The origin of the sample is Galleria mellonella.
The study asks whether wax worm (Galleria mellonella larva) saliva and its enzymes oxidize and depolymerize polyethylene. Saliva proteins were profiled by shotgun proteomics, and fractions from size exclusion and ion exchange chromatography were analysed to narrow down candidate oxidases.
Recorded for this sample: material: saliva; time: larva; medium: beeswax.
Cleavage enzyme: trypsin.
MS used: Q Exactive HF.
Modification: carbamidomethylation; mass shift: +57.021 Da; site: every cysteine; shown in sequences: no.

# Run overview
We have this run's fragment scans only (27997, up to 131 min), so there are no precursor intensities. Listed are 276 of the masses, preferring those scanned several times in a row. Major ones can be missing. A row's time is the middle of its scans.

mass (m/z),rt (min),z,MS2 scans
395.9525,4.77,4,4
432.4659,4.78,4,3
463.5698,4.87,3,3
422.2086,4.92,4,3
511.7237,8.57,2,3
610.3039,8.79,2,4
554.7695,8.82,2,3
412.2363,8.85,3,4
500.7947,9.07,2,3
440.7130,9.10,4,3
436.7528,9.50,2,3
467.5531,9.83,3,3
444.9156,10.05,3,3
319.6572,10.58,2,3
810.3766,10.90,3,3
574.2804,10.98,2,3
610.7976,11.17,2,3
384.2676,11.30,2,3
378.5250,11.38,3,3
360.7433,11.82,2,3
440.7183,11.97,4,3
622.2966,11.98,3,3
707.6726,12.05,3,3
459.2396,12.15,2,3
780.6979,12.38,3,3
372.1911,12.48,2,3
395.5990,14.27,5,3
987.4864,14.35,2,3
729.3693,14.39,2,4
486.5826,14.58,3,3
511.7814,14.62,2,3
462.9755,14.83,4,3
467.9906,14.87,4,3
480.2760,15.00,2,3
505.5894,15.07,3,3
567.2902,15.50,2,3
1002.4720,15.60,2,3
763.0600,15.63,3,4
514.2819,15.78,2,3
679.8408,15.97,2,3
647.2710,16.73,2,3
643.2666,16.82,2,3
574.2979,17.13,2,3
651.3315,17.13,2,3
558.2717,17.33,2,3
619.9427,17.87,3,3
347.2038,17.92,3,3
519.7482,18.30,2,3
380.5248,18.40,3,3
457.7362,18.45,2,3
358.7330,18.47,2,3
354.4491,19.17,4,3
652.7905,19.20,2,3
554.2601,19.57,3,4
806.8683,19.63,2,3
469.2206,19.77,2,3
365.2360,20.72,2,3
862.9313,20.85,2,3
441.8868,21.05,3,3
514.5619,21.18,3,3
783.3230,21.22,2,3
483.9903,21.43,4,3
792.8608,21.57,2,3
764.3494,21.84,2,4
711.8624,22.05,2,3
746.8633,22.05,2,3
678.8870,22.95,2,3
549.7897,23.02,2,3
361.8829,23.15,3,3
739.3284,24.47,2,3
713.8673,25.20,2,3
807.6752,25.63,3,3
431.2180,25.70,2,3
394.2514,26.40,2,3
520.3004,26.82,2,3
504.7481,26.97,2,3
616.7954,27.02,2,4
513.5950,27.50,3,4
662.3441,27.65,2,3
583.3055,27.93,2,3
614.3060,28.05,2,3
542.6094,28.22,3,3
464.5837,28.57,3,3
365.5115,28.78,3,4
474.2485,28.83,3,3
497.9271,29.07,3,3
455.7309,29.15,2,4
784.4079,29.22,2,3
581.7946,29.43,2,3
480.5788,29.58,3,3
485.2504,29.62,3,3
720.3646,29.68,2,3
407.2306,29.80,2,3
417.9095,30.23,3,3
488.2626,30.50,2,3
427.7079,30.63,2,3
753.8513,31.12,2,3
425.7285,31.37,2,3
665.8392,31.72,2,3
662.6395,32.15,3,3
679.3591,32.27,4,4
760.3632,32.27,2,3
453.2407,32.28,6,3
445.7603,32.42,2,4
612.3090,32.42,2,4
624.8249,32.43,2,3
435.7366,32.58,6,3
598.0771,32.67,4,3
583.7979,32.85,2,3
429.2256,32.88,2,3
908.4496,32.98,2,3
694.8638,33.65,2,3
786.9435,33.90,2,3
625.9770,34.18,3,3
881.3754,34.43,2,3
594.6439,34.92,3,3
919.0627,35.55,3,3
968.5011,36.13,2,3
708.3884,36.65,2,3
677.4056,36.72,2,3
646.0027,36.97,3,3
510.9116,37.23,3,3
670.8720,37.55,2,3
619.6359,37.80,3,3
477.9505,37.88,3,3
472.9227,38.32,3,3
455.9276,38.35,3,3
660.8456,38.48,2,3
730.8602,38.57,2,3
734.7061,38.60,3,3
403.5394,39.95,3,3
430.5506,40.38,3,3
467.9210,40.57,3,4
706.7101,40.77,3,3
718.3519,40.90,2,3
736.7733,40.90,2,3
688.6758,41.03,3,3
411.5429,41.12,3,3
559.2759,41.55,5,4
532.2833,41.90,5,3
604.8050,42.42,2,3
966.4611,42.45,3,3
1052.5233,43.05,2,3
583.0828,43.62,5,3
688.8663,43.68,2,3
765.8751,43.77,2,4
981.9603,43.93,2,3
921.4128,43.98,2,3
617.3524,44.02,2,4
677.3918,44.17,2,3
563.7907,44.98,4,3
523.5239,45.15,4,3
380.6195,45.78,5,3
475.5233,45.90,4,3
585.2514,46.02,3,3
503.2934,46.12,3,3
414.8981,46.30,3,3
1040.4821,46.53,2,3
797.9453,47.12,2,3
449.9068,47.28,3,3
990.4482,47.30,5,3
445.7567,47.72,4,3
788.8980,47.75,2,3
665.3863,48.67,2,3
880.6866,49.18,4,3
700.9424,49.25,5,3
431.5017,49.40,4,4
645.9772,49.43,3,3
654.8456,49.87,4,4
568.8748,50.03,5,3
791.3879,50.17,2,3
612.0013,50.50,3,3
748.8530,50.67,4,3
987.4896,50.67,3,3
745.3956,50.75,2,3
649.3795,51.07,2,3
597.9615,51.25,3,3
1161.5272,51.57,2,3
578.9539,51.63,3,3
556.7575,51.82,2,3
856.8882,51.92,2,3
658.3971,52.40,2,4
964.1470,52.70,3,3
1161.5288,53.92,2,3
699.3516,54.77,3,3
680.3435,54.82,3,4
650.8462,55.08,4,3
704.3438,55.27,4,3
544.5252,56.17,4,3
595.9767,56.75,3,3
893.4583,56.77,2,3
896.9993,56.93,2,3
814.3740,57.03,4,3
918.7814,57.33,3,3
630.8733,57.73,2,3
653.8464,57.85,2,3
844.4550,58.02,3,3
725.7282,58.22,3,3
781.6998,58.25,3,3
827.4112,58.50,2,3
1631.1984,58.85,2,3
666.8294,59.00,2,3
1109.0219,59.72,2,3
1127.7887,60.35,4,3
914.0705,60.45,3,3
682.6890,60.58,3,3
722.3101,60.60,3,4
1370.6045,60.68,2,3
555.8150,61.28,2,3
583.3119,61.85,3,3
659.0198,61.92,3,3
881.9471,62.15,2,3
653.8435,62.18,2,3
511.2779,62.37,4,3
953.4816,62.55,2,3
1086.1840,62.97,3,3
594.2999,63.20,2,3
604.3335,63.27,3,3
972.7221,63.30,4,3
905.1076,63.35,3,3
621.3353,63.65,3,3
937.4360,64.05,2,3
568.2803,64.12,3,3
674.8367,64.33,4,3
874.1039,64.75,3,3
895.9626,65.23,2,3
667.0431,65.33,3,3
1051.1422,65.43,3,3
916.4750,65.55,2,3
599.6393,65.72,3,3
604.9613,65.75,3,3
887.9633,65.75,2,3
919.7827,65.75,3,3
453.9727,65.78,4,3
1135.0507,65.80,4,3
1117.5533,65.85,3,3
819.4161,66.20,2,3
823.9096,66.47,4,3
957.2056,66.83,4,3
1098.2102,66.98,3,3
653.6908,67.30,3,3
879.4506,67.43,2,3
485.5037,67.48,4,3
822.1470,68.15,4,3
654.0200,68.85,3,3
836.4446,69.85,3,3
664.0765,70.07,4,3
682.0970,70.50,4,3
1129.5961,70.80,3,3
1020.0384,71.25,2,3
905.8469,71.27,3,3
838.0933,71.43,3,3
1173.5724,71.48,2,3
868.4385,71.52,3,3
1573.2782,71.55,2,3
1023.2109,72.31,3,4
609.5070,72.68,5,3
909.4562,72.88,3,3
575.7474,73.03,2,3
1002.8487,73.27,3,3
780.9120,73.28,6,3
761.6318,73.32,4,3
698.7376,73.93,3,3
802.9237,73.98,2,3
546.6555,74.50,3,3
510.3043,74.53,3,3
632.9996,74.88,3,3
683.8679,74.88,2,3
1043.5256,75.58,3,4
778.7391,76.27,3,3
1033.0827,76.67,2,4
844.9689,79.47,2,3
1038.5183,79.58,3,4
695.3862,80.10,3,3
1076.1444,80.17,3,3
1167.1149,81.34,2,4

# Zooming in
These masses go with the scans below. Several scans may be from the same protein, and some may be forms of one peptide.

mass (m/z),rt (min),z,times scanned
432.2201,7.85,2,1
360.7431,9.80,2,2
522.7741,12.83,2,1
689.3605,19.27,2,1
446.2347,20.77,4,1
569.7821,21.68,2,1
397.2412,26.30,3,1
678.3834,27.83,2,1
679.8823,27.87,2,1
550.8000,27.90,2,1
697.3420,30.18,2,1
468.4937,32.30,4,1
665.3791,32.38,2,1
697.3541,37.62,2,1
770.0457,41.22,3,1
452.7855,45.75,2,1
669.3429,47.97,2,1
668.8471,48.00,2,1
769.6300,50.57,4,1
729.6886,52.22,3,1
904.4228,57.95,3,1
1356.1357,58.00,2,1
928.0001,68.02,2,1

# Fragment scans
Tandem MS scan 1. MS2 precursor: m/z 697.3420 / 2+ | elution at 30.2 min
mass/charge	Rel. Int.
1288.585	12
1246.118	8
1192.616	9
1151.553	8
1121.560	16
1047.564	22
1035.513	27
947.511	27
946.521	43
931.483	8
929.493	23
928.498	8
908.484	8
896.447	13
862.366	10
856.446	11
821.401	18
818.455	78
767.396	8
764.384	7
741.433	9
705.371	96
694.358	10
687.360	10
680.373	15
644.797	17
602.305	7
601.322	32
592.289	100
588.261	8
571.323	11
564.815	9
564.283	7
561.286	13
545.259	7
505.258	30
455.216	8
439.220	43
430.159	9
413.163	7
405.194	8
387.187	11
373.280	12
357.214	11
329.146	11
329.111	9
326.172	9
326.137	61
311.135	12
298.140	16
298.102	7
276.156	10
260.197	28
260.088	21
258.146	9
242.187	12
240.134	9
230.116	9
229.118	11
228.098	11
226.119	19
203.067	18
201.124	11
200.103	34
Best match: SDGSTQLLSGCLR
Confidence: 99%
Runners-up: none in contention
Protein: Protein ERGIC-53 (LOC116413093, A0ABM3N0M9)
Fragment assignments:
m/z 592.29: y5
m/z 705.37: y6
m/z 818.46: y7
m/z 946.52: y8
m/z 505.26: y4
m/z 929.49: y8-NH3
m/z 1047.56: y9
m/z 260.09: b3
m/z 203.07: b2
m/z 687.36: y6-H2O
m/z 329.11: b4-H2O
m/z 430.16: b5-H2O
m/z 258.15: int. LSG
m/z 240.13: int. LSG-H2O
m/z 928.50: y8-H2O

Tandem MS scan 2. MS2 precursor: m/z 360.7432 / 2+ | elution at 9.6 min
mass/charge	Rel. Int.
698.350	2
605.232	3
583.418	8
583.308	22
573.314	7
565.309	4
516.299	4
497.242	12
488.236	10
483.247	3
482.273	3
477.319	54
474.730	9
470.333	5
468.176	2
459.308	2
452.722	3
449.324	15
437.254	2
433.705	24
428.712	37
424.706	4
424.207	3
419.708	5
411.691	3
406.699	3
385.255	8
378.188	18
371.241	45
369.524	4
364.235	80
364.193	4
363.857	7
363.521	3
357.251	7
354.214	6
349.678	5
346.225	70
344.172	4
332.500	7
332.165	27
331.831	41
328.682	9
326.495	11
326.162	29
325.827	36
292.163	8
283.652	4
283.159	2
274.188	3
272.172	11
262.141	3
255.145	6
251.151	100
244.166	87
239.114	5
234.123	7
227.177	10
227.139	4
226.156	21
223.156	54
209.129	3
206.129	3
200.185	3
Best match: unknown

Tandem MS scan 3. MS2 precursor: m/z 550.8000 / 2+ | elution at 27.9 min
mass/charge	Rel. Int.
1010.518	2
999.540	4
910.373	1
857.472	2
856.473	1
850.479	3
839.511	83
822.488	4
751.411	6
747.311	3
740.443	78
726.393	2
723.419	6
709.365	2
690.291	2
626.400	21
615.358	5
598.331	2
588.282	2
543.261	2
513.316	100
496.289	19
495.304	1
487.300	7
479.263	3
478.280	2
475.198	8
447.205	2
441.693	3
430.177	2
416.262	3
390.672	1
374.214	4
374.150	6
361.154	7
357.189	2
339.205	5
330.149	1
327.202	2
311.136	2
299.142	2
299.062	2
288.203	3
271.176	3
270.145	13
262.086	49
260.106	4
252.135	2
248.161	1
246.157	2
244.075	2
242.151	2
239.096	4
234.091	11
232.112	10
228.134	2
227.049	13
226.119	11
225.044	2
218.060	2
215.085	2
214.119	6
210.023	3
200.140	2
Best match: TCVNIPQIR
Confidence: 99%
Runners-up: none in contention
Protein: 27 kDa hemolymph protein-like (LOC113511560, A0A6J1WIP1)
Fragment assignments:
m/z 513.32: y4
m/z 839.51: y7
m/z 740.44: y6
m/z 262.09: b2
m/z 626.40: y5
m/z 496.29: y4-NH3
m/z 234.09: a2
m/z 226.12: int. PQ
m/z 232.11: int. CV-CO
m/z 475.20: b4
m/z 361.15: b3
m/z 374.15: int. CVN
m/z 723.42: y6-NH3
m/z 214.12: int. VN
m/z 339.21: int. IPQ
m/z 260.11: int. CV
m/z 822.49: y7-NH3
m/z 999.54: y8
m/z 416.26: y3
m/z 288.20: y2
m/z 271.18: y2-NH3
m/z 588.28: b5
m/z 228.13: int. NI
m/z 200.14: int. NI-CO
m/z 327.20: int. VNI
m/z 242.15: int. QI
m/z 447.21: a4
m/z 244.08: b2-H2O
m/z 495.30: y4-H2O

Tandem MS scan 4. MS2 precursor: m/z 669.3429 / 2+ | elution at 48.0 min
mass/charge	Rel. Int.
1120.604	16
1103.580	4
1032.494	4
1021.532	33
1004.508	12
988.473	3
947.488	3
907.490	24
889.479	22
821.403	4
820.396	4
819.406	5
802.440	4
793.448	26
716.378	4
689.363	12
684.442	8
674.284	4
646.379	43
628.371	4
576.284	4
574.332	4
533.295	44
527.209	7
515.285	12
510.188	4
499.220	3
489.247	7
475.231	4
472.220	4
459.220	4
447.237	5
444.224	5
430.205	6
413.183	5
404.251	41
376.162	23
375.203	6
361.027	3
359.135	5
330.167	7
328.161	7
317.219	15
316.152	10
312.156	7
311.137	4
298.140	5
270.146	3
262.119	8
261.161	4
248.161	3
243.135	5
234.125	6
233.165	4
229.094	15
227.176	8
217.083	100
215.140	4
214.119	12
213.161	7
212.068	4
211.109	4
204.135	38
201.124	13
Best match: SEVNNFIESLGK at M+1
Confidence: 99%
Runners-up: none in contention
Protein: Anionic antimicrobial peptide 2 (P85216)
Fragment assignments:
m/z 217.08: b2
m/z 533.30: y5
m/z 646.38: y6
m/z 404.25: y4
m/z 204.14: y2
m/z 1021.53: y9
m/z 793.45: y7
m/z 907.49: y8
m/z 376.16: int. NNF
m/z 889.48: y8-H2O
m/z 1120.60: y10
m/z 317.22: y3
m/z 229.09: int. NN
m/z 201.12: int. SL
m/z 515.29: y5-H2O
m/z 1004.51: y9-NH3
m/z 214.12: int. VN
m/z 316.15: b3
m/z 262.12: int. NF
m/z 312.16: int. IES-H2O
m/z 489.25: int. NNFI
m/z 330.17: int. IES
m/z 328.16: int. VNN
m/z 527.21: b5-NH3
m/z 375.20: int. NFI
m/z 234.13: int. NF-CO
m/z 243.14: int. IE
m/z 298.14: b3-H2O
m/z 1103.58: y10-NH3
m/z 233.17: int. FI-CO
m/z 261.16: int. FI
m/z 215.14: int. IE-CO
m/z 475.23: int. VNNF
m/z 628.37: y6-H2O
m/z 674.28: b6-NH3

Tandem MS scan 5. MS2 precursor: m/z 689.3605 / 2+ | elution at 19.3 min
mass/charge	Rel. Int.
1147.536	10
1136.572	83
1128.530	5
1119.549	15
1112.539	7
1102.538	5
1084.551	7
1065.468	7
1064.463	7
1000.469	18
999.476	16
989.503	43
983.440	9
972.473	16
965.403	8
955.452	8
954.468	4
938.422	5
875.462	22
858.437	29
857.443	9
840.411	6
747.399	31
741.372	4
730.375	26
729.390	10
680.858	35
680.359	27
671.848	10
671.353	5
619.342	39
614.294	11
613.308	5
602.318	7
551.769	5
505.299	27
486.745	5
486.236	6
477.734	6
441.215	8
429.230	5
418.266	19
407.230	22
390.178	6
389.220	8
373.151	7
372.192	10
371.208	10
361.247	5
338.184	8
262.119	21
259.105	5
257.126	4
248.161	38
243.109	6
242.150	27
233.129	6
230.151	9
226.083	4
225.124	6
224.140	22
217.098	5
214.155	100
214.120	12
Best match: QIFNQQNSGLTK
Confidence: 99%
Runners-up: none in contention
Protein: Antichymotrypsin-2-like isoform X1 (LOC113522974, A0ABM3MQQ3)
Fragment assignments:
m/z 214.16: a2
m/z 1136.57: y10
m/z 989.50: y9
m/z 619.34: y6
m/z 248.16: y2
m/z 680.86: p-H2O++ iso1
m/z 747.40: y7
m/z 858.44: y8-NH3
m/z 680.36: p-H2O++
m/z 242.15: b2
m/z 505.30: y5
m/z 730.38: y7-NH3
m/z 875.46: y8
m/z 224.14: b2-H2O
m/z 262.12: int. FN
m/z 418.27: y4
m/z 972.47: y9-NH3
m/z 1119.55: y10-NH3
m/z 614.29: b5-NH3
m/z 372.19: b3-NH3
m/z 729.39: y7-H2O
m/z 371.21: b3-H2O
m/z 857.44: y8-H2O
m/z 230.15: y2-H2O
m/z 389.22: b3
m/z 602.32: y6-NH3
m/z 243.11: int. NQ
m/z 390.18: int. FNQ
m/z 486.24: b4-NH3
m/z 225.12: b2-NH3
m/z 361.25: y3
m/z 613.31: b5-H2O
m/z 486.75: y9-NH3++
m/z 259.11: int. NSG
m/z 429.23: y8-H2O++
m/z 257.13: int. QQ
m/z 741.37: b6-H2O

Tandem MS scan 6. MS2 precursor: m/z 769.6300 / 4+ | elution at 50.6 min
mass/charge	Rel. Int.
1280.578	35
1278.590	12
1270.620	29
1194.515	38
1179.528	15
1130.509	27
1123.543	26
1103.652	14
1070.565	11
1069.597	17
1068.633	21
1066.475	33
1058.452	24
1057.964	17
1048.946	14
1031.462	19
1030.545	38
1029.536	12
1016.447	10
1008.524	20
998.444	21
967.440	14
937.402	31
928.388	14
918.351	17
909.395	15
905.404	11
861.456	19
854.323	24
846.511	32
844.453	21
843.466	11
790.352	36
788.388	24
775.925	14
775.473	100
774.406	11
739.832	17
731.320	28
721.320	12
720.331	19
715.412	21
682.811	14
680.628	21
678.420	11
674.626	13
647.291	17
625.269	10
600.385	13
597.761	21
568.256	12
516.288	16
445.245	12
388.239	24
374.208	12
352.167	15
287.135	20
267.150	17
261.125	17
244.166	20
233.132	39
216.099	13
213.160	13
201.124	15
Best match: none found

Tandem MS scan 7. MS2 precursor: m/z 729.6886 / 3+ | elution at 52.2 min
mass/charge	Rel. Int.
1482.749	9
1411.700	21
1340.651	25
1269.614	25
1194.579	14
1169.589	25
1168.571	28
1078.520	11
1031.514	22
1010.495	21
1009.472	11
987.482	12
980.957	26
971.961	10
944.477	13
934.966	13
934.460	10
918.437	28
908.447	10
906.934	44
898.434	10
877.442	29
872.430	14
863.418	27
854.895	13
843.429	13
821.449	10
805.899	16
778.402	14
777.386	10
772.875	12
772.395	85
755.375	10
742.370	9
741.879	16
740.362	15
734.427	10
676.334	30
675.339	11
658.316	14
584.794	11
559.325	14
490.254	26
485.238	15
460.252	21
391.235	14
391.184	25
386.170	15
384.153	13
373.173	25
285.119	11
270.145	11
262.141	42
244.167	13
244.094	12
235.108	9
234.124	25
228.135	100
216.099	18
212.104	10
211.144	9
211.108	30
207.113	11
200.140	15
Best match: INFSN(deam)GAAAATHINQWVEDK
Confidence: 99%
Runners-up: none in contention
Protein: Antichymotrypsin-2-like isoform X1 (LOC113522974, A0ABM3MQQ3)
Fragment assignments:
m/z 228.14: b2
m/z 906.93: y17++
m/z 262.14: y2
m/z 211.11: b2-NH3
m/z 676.33: y5
m/z 918.44: b10
m/z 1168.57: y9
m/z 863.42: y16++
m/z 490.25: y4
m/z 1340.65: y11
m/z 373.17: y3-H2O
m/z 1269.61: b13
m/z 391.18: y3
m/z 1031.51: y8
m/z 1411.70: y12
m/z 805.90: y15++
m/z 741.88: y13++
m/z 200.14: a2
m/z 658.32: y5-H2O
m/z 854.90: y16-NH3++
m/z 244.09: int. N(deam)GA
m/z 207.11: int. FS-CO
m/z 584.79: y9++
m/z 971.96: y18-NH3++
m/z 777.39: y14++
m/z 235.11: int. FS
m/z 1482.75: y13

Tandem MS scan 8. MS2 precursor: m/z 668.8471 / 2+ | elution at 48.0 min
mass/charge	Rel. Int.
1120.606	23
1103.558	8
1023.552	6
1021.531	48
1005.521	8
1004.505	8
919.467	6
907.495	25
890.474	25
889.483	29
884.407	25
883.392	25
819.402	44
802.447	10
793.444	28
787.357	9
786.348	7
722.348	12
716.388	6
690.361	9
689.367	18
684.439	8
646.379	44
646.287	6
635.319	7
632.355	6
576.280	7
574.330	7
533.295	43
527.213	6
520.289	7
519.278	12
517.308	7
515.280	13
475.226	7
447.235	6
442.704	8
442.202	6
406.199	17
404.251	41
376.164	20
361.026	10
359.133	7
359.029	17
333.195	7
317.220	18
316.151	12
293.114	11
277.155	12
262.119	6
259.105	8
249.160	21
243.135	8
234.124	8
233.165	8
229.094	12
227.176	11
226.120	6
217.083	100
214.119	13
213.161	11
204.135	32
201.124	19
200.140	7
Best match: SEVNNFIESLGK
Confidence: 90%
Runners-up: none in contention
Protein: Anionic antimicrobial peptide 2 (P85216)
Fragment assignments:
m/z 217.08: b2
m/z 1021.53: y9
m/z 646.38: y6
m/z 533.30: y5
m/z 404.25: y4
m/z 204.14: y2
m/z 889.48: y8-H2O
m/z 793.44: y7
m/z 907.50: y8
m/z 1120.61: y10
m/z 376.16: int. NNF
m/z 201.12: int. SL
m/z 317.22: y3
m/z 214.12: int. VN
m/z 515.28: y5-H2O
m/z 316.15: b3
m/z 229.09: int. NN
m/z 787.36: b7-NH3
m/z 234.12: int. NF-CO
m/z 1004.51: y9-NH3
m/z 243.14: int. IE
m/z 527.21: b5-NH3
m/z 262.12: int. NF

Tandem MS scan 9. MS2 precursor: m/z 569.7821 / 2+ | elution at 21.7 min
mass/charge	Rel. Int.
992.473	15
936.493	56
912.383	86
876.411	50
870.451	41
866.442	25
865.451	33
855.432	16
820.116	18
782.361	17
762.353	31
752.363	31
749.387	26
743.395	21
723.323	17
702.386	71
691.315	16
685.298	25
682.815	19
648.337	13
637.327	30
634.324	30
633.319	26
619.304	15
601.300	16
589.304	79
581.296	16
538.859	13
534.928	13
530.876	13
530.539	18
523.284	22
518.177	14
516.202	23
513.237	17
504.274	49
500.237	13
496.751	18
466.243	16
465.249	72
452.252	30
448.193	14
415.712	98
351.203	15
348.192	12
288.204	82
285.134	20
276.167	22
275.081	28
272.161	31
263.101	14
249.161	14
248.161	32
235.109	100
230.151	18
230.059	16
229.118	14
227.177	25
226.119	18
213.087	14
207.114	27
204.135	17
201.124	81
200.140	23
Best match: LLCDNAGFTK
Confidence: 95%
Runners-up: none in contention
Protein: Peroxidase-like isoform X1 (LOC113518960, A0A6J1X2G3)
Fragment assignments:
m/z 912.38: y8
m/z 248.16: y2
m/z 752.36: y7
m/z 452.25: y4
m/z 637.33: y6
m/z 227.18: b2
m/z 523.28: y5
m/z 230.15: y2-H2O
m/z 513.24: y9++
m/z 448.19: y8-NH3++

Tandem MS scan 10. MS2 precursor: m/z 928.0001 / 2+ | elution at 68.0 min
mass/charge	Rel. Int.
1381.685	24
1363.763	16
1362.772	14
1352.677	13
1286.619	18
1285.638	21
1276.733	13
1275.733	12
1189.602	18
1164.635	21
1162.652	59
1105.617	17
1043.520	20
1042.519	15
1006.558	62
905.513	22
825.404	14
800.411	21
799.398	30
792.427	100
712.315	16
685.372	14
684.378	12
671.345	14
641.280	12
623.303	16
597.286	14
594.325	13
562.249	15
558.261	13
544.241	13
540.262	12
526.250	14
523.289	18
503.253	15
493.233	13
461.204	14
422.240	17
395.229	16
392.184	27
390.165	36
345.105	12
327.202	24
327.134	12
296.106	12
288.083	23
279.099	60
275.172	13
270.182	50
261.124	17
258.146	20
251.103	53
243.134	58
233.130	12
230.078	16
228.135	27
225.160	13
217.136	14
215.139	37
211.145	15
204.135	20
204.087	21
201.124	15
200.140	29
Best match: DYLTSLGVTLPTATFGAK
Confidence: 99%
Runners-up: none in contention
Protein: Hsc70-interacting protein-like (LOC113512536, A0ABM3MXM6)
Fragment assignments:
m/z 792.43: y8
m/z 1006.56: y10
m/z 279.10: b2
m/z 1162.65: y12
m/z 251.10: a2
m/z 270.18: int. LGV
m/z 200.14: y2-H2O
m/z 392.18: b3
m/z 905.51: y9
m/z 258.15: y3-NH3
m/z 523.29: y5
m/z 422.24: y4
m/z 1105.62: y11
m/z 1363.76: y14 iso1
m/z 562.25: b5-H2O
m/z 201.12: y2-NH3
m/z 1362.77: y14
m/z 275.17: y3
m/z 594.33: y6
m/z 493.23: b4
m/z 1276.73: y13 iso1
m/z 1275.73: y13

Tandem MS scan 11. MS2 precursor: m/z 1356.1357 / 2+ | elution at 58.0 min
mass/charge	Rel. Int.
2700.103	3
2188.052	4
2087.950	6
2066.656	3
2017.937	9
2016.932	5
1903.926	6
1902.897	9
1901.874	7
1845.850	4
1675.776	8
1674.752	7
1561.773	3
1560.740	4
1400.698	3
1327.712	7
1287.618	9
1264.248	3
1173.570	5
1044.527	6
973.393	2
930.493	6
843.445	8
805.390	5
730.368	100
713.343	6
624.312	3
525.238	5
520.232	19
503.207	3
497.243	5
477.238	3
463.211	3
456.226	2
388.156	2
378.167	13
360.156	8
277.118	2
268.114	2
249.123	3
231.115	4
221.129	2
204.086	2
Best match: FTEFVADGGLNCLNENSIPIGGCAR
Confidence: 99%
Runners-up: none in contention
Protein: 27 kDa hemolymph protein-like (LOC113511560, A0A6J1WIP1)
Fragment assignments:
m/z 730.37: y7
m/z 520.23: y5
m/z 378.17: b3
m/z 1287.62: y12
m/z 2017.94: y19 iso1
m/z 843.45: y8
m/z 360.16: b3-H2O
m/z 1674.75: y15
m/z 1901.87: y18
m/z 1044.53: y10
m/z 2087.95: y20
m/z 713.34: y7-NH3
m/z 930.49: y9
m/z 2016.93: y19
m/z 1173.57: y11
m/z 525.24: b4
m/z 497.24: a4
m/z 1560.74: y14
m/z 231.12: b2-H2O
m/z 1400.70: y13
m/z 249.12: b2
m/z 463.21: y4
m/z 624.31: b5
m/z 503.21: y5-NH3
m/z 477.24: int. TEFV
m/z 277.12: int. EF
m/z 221.13: a2

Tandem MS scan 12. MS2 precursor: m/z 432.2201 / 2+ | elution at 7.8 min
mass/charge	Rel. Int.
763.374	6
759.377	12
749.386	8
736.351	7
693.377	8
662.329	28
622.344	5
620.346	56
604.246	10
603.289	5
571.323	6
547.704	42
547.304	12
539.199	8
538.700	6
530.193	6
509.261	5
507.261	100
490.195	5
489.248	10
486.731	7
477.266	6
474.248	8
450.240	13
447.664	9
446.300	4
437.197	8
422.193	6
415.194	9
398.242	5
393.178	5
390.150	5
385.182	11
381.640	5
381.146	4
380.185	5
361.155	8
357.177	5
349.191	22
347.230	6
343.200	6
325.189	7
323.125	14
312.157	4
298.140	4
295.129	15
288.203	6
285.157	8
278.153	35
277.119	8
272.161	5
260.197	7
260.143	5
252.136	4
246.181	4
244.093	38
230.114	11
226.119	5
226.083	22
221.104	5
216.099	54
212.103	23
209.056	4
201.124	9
Best match: NEIGTAMK
Confidence: 99%
Runners-up: none in contention
Protein: 27 kDa hemolymph protein-like (LOC113511560, A0A6J1WIP1)
Fragment assignments:
m/z 507.26: y5
m/z 620.35: y6
m/z 216.10: a2
m/z 244.09: b2
m/z 278.15: y2
m/z 212.10: int. GTA-H2O
m/z 226.08: b2-H2O
m/z 349.19: y3
m/z 450.24: y4
m/z 230.11: int. GTA
m/z 489.25: y5-H2O
m/z 361.16: int. GTAM
m/z 749.39: y7
m/z 343.20: int. IGTA
m/z 260.14: y2-H2O
m/z 357.18: b3
m/z 272.16: int. IGT

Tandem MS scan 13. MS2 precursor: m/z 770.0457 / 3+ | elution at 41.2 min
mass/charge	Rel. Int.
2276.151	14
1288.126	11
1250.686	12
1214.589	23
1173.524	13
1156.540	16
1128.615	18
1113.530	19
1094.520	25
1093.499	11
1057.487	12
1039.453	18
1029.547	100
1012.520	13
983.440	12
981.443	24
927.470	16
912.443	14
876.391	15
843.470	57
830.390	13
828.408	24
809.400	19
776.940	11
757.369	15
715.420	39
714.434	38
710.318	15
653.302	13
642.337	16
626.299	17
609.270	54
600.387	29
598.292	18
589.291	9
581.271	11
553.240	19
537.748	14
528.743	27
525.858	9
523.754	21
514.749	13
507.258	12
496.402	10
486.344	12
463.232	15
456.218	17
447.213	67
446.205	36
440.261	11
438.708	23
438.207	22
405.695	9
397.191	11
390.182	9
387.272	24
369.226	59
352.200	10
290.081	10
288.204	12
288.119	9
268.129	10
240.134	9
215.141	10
Best match: HAGGASTAGVDGITGEVADMAAPPR
Confidence: 90%
Runners-up: none in contention
Protein: T-complex protein 1 subunit gamma (LOC113520871, A0ABM3N4B8)
Fragment assignments:
m/z 369.23: y3
m/z 1094.52: b13
m/z 828.41: y8
m/z 981.44: b12
m/z 1214.59: y12
m/z 1113.53: y11
m/z 809.40: b10
m/z 598.29: b14++
m/z 642.34: y6
m/z 927.47: y9
m/z 757.37: y7
m/z 710.32: b9
m/z 653.30: b8
m/z 440.26: y4
m/z 352.20: y3-NH3
m/z 240.13: int. AAP
m/z 288.12: int. TGE
m/z 405.70: y8-H2O++
m/z 589.29: b14-H2O++

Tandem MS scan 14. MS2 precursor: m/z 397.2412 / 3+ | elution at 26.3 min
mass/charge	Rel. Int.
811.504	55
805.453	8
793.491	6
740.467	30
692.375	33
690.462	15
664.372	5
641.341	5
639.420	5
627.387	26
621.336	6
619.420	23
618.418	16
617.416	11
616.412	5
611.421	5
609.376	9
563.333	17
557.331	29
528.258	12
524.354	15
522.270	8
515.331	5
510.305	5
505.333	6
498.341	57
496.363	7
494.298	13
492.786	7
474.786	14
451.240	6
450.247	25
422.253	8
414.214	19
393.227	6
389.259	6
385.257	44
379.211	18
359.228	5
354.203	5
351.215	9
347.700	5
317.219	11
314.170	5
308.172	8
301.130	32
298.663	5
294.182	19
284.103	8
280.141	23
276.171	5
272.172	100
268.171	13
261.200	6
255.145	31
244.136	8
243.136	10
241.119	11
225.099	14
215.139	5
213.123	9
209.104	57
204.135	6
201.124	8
Best match: AVAHALEIIPR
Confidence: 99%
Runners-up: none in contention
Protein: T-complex protein 1 subunit gamma (LOC113520871, A0ABM3N4B8)
Fragment assignments:
m/z 272.17: y2
m/z 209.10: int. AH
m/z 498.34: y4
m/z 811.50: y7
m/z 385.26: y3
m/z 692.38: b7
m/z 255.15: y2-NH3
m/z 740.47: y6
m/z 627.39: y5
m/z 450.25: b5
m/z 280.14: int. AHA
m/z 379.21: b4
m/z 563.33: b6
m/z 474.79: y8++
m/z 243.14: int. LE
m/z 351.22: a4
m/z 609.38: y5-H2O
m/z 308.17: int. VAH
m/z 805.45: b8
m/z 422.25: a5
m/z 793.49: y7-H2O
m/z 393.23: int. AHAL
m/z 314.17: int. ALE
m/z 510.31: y9++
m/z 215.14: int. LE-CO

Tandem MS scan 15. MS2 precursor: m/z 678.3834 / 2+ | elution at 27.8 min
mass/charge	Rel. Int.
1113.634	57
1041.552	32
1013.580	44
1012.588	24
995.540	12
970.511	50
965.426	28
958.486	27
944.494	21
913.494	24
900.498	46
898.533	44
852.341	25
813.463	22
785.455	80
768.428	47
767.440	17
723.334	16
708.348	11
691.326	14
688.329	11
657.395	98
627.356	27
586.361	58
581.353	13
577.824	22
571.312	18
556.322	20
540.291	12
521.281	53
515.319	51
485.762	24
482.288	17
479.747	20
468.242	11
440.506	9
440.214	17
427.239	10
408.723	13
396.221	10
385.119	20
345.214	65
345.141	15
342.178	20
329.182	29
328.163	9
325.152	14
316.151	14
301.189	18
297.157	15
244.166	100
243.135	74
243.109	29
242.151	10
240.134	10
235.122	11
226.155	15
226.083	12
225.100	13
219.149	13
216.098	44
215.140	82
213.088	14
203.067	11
Best match: LETNLQAAGITPK
Confidence: 99%
Runners-up: none in contention
Protein: Peroxidase-like isoform X1 (LOC113518960, A0A6J1X2G3)
Fragment assignments:
m/z 244.17: y2
m/z 657.40: y7
m/z 215.14: a2
m/z 785.46: y8
m/z 243.14: b2
m/z 345.21: y3
m/z 586.36: y6
m/z 1113.63: y11
m/z 515.32: y5
m/z 768.43: y8-NH3
m/z 898.53: y9
m/z 216.10: int. TN
m/z 329.18: int. TNL
m/z 1012.59: y10
m/z 571.31: b5
m/z 440.21: b4-H2O
m/z 767.44: y8-H2O
m/z 226.16: y2-H2O
m/z 345.14: int. ETN
m/z 242.15: int. LQ
m/z 328.16: int. QAAG
Looks chimeric with: SDLAGPHYLLDR (2+), giving b2 203.07, b3 316.15, y7 913.49, y8 970.51, y9 1041.55

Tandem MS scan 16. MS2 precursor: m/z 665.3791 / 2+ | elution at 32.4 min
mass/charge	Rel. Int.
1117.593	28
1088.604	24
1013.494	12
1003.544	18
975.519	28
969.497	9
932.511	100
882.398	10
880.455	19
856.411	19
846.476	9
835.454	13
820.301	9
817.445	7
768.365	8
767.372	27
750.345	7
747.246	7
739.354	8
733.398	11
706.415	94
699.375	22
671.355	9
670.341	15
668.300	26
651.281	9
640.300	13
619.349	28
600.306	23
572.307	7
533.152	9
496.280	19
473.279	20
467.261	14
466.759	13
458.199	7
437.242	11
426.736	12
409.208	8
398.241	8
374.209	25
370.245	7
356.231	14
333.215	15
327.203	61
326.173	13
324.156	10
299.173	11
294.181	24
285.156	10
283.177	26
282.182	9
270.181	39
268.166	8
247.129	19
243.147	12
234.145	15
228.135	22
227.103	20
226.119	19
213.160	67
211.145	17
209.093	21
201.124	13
Best match: VLNAPEPLYVSK
Confidence: 99%
Runners-up: none in contention
Protein: Antichymotrypsin-2-like isoform X1 (LOC113522974, A0ABM3MQQ3)
Fragment assignments:
m/z 932.51: y8
m/z 706.42: y6
m/z 213.16: b2
m/z 327.20: b3
m/z 1117.59: y10
m/z 374.21: int. PLY
m/z 600.31: int. PEPLY
m/z 699.38: int. PEPLYV
m/z 473.28: int. PLYV
m/z 496.28: y4
m/z 1003.54: y9
m/z 234.15: y2
m/z 333.22: y3
m/z 467.26: y8++ iso1
m/z 466.76: y8++
m/z 835.45: y7
m/z 299.17: int. LNA
m/z 437.24: int. PEPL
m/z 324.16: int. PEP
m/z 398.24: b4
m/z 370.25: a4
m/z 817.45: b8-NH3
Looks chimeric with: NKIEINPIDFK (2+), giving b2 243.15, y2 294.18, b3 356.23, y3 409.21, y5 619.35, y7 846.48, y8 975.52, y9 1088.60

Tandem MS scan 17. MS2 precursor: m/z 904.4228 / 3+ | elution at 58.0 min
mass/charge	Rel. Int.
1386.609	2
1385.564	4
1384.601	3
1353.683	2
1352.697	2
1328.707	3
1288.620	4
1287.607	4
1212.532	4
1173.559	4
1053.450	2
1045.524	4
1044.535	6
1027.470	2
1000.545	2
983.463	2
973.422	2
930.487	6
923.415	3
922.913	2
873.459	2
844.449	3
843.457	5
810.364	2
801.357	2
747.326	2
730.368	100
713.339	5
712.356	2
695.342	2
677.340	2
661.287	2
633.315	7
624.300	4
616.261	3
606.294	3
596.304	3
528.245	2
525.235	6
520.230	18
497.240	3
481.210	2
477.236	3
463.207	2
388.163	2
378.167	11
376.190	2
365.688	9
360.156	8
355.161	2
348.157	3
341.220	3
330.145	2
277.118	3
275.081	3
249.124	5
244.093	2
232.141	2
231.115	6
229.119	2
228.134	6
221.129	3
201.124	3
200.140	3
The same neutral mass as scan 11, in a different charge state and at about the same time. Shared peaks include that scan's y4, y5, y7, y8, y9, y10, y11 and y12.
Best match: FTEFVADGGLNCLNENSIPIGGCAR
Confidence: 99%
Runners-up: none in contention
Protein: 27 kDa hemolymph protein-like (LOC113511560, A0A6J1WIP1)
Fragment assignments:
m/z 730.37: y7
m/z 520.23: y5
m/z 378.17: b3
m/z 365.69: y7++
m/z 360.16: b3-H2O
m/z 633.32: y6
m/z 228.13: int. LN
m/z 930.49: y9
m/z 231.12: b2-H2O
m/z 525.24: b4
m/z 1044.54: y10
m/z 249.12: b2
m/z 713.34: y7-NH3
m/z 843.46: y8
m/z 1288.62: y12 iso1
m/z 1173.56: y11
m/z 1287.61: y12
m/z 624.30: b5
m/z 477.24: int. TEFV
m/z 606.29: b5-H2O
m/z 201.12: int. SI
m/z 277.12: int. EF
m/z 275.08: int. NC
m/z 200.14: int. LN-CO
m/z 221.13: a2
m/z 497.24: a4
m/z 695.34: b6
m/z 244.09: int. NE
m/z 810.36: b7
m/z 463.21: y4
m/z 388.16: int. LNC
m/z 677.34: b6-H2O
m/z 376.19: int. EFV

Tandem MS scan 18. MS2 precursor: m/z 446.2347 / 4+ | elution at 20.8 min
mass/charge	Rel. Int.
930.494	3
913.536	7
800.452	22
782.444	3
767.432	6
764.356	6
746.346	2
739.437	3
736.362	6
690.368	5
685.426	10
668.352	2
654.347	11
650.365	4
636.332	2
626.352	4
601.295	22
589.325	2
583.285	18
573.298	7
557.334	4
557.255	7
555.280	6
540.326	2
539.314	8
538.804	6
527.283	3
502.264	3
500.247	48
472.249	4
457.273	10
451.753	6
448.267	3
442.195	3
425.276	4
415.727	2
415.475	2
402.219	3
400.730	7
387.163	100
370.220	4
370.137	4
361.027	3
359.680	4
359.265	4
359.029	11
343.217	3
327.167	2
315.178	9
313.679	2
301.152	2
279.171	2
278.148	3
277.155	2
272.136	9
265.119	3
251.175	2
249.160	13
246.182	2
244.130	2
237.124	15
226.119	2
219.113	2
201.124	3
Best match: none found

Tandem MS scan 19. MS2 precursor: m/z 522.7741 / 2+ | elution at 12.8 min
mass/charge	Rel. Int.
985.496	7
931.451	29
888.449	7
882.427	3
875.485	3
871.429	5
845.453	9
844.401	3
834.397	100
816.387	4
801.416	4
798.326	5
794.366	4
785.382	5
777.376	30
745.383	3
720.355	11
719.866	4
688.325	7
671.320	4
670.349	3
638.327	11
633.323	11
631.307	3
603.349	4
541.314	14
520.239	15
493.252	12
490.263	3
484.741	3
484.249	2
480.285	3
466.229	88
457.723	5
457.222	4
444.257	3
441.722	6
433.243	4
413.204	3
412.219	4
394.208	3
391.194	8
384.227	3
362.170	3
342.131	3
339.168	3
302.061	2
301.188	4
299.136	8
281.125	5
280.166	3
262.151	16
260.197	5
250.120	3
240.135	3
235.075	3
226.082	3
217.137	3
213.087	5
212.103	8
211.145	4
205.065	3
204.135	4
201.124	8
Best match: IPGGSIEESR
Confidence: 99%
Runners-up: none in contention
Protein: T-complex protein 1 subunit gamma (LOC113520871, A0ABM3N4B8)
Fragment assignments:
m/z 834.40: y8
m/z 466.23: y9++
m/z 777.38: y7
m/z 931.45: y9
m/z 262.15: y2
m/z 520.24: y4
m/z 633.32: y5
m/z 720.36: y6
m/z 201.12: int. SI
m/z 212.10: int. PGG
m/z 299.14: int. PGGS
m/z 391.19: y3
m/z 211.15: b2
m/z 816.39: y8-H2O
m/z 457.22: y9-H2O++
m/z 412.22: b5
m/z 384.23: a5
m/z 394.21: b5-H2O

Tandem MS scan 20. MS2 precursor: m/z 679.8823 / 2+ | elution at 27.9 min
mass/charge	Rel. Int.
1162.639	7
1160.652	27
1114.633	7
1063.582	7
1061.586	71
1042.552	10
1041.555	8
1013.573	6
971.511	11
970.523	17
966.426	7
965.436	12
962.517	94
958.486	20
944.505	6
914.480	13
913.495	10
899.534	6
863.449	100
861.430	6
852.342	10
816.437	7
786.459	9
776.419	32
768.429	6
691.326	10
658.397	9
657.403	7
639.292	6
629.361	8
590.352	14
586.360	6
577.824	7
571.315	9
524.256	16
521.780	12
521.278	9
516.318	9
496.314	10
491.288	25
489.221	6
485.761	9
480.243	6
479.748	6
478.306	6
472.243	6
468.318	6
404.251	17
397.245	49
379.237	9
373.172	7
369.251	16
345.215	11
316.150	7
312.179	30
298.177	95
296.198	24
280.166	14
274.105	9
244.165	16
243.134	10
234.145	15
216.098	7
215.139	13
Best match: LETNLQ(deam)AAGITPK at M+2
Confidence: 60%
Runners-up: none in contention
Protein: Peroxidase-like isoform X1 (LOC113518960, A0A6J1X2G3), if the peptide is right
Fragment assignments:
m/z 244.17: y2
m/z 215.14: a2
m/z 345.22: y3
m/z 243.13: b2
m/z 571.32: b5
m/z 657.40: y7
m/z 1114.63: y11
m/z 586.36: y6
m/z 768.43: y8-H2O
m/z 1013.57: y10
m/z 899.53: y9

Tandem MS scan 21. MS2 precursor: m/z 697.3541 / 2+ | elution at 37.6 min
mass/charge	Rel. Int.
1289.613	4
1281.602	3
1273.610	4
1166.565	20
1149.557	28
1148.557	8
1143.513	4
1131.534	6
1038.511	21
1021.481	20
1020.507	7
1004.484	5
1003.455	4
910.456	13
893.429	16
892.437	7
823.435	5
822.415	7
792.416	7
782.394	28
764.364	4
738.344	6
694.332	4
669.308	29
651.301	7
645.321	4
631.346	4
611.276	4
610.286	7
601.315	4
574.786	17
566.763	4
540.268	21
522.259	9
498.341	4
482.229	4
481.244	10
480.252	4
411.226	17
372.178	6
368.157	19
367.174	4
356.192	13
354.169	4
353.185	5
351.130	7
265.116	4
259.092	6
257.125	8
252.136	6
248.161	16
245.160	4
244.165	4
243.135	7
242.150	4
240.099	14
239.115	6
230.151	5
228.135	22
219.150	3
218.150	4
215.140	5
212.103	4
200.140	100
Best match: NIQQQLEEYTK
Confidence: 99%
Runners-up: none in contention
Protein: Anionic antimicrobial peptide 2 (P85216)
Fragment assignments:
m/z 200.14: a2
m/z 669.31: y5
m/z 1149.56: y9-NH3
m/z 782.39: y6
m/z 228.14: b2
m/z 1038.51: y8
m/z 540.27: y4
m/z 1021.48: y8-NH3
m/z 1166.57: y9
m/z 411.23: y3
m/z 574.79: y9-H2O++
m/z 893.43: y7-NH3
m/z 248.16: y2
m/z 910.46: y7
m/z 356.19: b3
m/z 522.26: y4-H2O
m/z 1148.56: y9-H2O
m/z 257.13: int. QQ
m/z 892.44: y7-H2O
m/z 243.14: int. LE
m/z 651.30: y5-H2O
m/z 1020.51: y8-H2O
m/z 259.09: int. EE
m/z 372.18: int. LEE
m/z 215.14: int. LE-CO
m/z 230.15: y2-H2O
m/z 265.12: int. YT
m/z 242.15: int. IQ
m/z 354.17: int. LEE-H2O

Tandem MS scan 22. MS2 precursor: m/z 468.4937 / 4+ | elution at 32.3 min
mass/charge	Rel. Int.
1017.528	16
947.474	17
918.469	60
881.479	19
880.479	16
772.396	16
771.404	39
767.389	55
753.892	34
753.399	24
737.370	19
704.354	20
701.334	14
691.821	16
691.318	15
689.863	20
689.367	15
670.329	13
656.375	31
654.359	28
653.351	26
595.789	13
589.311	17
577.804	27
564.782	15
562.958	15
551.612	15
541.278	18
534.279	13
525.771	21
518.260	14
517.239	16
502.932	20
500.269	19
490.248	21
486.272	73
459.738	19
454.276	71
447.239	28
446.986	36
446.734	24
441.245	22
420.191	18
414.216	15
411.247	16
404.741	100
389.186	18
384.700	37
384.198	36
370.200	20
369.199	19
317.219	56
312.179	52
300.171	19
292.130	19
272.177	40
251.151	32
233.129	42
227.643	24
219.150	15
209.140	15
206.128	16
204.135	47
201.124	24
Best match: SPYQQIHVFDTTHLGK
Confidence: 99%
Runners-up: none in contention
Protein: Spermidine synthase (LOC113522141, A0A6J1X2D3)
Fragment assignments:
m/z 454.28: y4
m/z 918.47: y8
m/z 317.22: y3
m/z 767.39: int. PYQQIH
m/z 204.14: y2
m/z 771.40: y7
m/z 446.99: y15++++ iso1
m/z 753.89: y13-NH3++
m/z 656.38: y6
m/z 447.24: y15++++ iso2
m/z 577.80: y10++
m/z 753.40: y7-H2O
m/z 227.64: y4++
m/z 446.73: y15++++
m/z 689.86: y12-NH3++
m/z 500.27: y9-H2O++
m/z 459.74: y8++
m/z 389.19: int. PYQ
m/z 420.19: int. YQQ
m/z 1017.53: y9
m/z 517.24: int. PYQQ
m/z 689.37: y12-H2O++
m/z 562.96: y14+++

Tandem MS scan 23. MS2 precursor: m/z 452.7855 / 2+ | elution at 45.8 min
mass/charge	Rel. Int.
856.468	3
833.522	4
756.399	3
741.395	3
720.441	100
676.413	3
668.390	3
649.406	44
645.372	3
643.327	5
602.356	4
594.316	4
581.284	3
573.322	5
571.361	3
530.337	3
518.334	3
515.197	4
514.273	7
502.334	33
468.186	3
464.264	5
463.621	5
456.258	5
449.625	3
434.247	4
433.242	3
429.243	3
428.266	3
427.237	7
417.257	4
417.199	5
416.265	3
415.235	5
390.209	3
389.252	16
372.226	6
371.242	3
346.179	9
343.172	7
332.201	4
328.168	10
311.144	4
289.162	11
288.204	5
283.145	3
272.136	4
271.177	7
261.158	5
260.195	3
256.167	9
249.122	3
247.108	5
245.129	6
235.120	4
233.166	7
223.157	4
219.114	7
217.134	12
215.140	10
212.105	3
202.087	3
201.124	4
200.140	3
Best match: ALAFLTLR
Confidence: 99%
Runners-up: none in contention
Protein: Asparagine--tRNA ligase, cytoplasmic (LOC113520458, A0ABM3MKQ6)
Fragment assignments:
m/z 720.44: y6
m/z 649.41: y5
m/z 502.33: y4
m/z 389.25: y3
m/z 215.14: int. LT
m/z 256.17: b3
m/z 271.18: y2-NH3
m/z 233.17: int. FL-CO
m/z 219.11: int. AF
m/z 372.23: y3-NH3
m/z 288.20: y2
m/z 261.16: int. FL
m/z 332.20: int. LAF
m/z 833.52: y7
m/z 371.24: y3-H2O
m/z 433.24: int. AFLT

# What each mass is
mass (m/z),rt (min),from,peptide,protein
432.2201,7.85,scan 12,NEIGTAMK,27 kDa hemolymph protein-like (A0A6J1WIP1)
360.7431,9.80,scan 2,unknown,-
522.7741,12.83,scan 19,IPGGSIEESR,T-complex protein 1 subunit gamma (A0ABM3N4B8)
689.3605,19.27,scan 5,QIFNQQNSGLTK,Antichymotrypsin-2-like isoform X1 (A0ABM3MQQ3)
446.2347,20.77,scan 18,unknown,-
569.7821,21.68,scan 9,LLCDNAGFTK,Peroxidase-like isoform X1 (A0A6J1X2G3)
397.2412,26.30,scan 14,AVAHALEIIPR,T-complex protein 1 subunit gamma (A0ABM3N4B8)
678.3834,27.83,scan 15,LETNLQAAGITPK,Peroxidase-like isoform X1 (A0A6J1X2G3)
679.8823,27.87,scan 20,LETNLQ(deam)AAGITPK at M+2 (uncertain),"Peroxidase-like isoform X1 (A0A6J1X2G3), if the peptide is right"
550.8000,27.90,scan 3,TCVNIPQIR,27 kDa hemolymph protein-like (A0A6J1WIP1)
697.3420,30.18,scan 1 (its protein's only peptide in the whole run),SDGSTQLLSGCLR,Protein ERGIC-53 (A0ABM3N0M9) (rests on one peptide)
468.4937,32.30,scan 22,SPYQQIHVFDTTHLGK,Spermidine synthase (A0A6J1X2D3)
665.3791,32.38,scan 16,VLNAPEPLYVSK,Antichymotrypsin-2-like isoform X1 (A0ABM3MQQ3)
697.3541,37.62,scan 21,NIQQQLEEYTK,Anionic antimicrobial peptide 2 (P85216)
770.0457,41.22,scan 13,HAGGASTAGVDGITGEVADMAAPPR,T-complex protein 1 subunit gamma (A0ABM3N4B8)
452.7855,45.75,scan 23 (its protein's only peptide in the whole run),ALAFLTLR,"Asparagine--tRNA ligase, cytoplasmic (A0ABM3MKQ6) (rests on one peptide)"
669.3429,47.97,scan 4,SEVNNFIESLGK at M+1,Anionic antimicrobial peptide 2 (P85216)
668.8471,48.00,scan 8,SEVNNFIESLGK,Anionic antimicrobial peptide 2 (P85216)
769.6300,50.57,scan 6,unknown,-
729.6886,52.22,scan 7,INFSN(deam)GAAAATHINQWVEDK,Antichymotrypsin-2-like isoform X1 (A0ABM3MQQ3)
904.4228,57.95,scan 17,FTEFVADGGLNCLNENSIPIGGCAR,27 kDa hemolymph protein-like (A0A6J1WIP1)
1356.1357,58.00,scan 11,FTEFVADGGLNCLNENSIPIGGCAR,27 kDa hemolymph protein-like (A0A6J1WIP1)
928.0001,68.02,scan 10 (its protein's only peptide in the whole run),DYLTSLGVTLPTATFGAK,Hsc70-interacting protein-like (A0ABM3MXM6) (rests on one peptide)

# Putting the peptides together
- Scans 3, 11, 12 and 17: 3 peptides of 27 kDa hemolymph protein-like (LOC113511560, A0A6J1WIP1). These scans cover residues 94-102, 122-129 and 146-170 of its 235 residues.
- Scans 4, 8 and 21: 2 peptides of Anionic antimicrobial peptide 2 (P85216). These scans cover residues 11-21 and 38-49 of its 60 residues.
- Scans 5, 7 and 16: 3 peptides of Antichymotrypsin-2-like isoform X1 (LOC113522974, A0ABM3MQQ3). These scans cover residues 141-160 and 311-334 of its 403 residues.
- Scans 9 and 15: 2 peptides of Peroxidase-like isoform X1 (LOC113518960, A0A6J1X2G3). These scans cover residues 123-135 and 735-744 of its 801 residues. Scan 20 may belong here too.
- Scans 13, 14 and 19: 3 peptides of T-complex protein 1 subunit gamma (LOC113520871, A0ABM3N4B8). These scans cover residues 205-214, 435-445 and 466-490 of its 540 residues.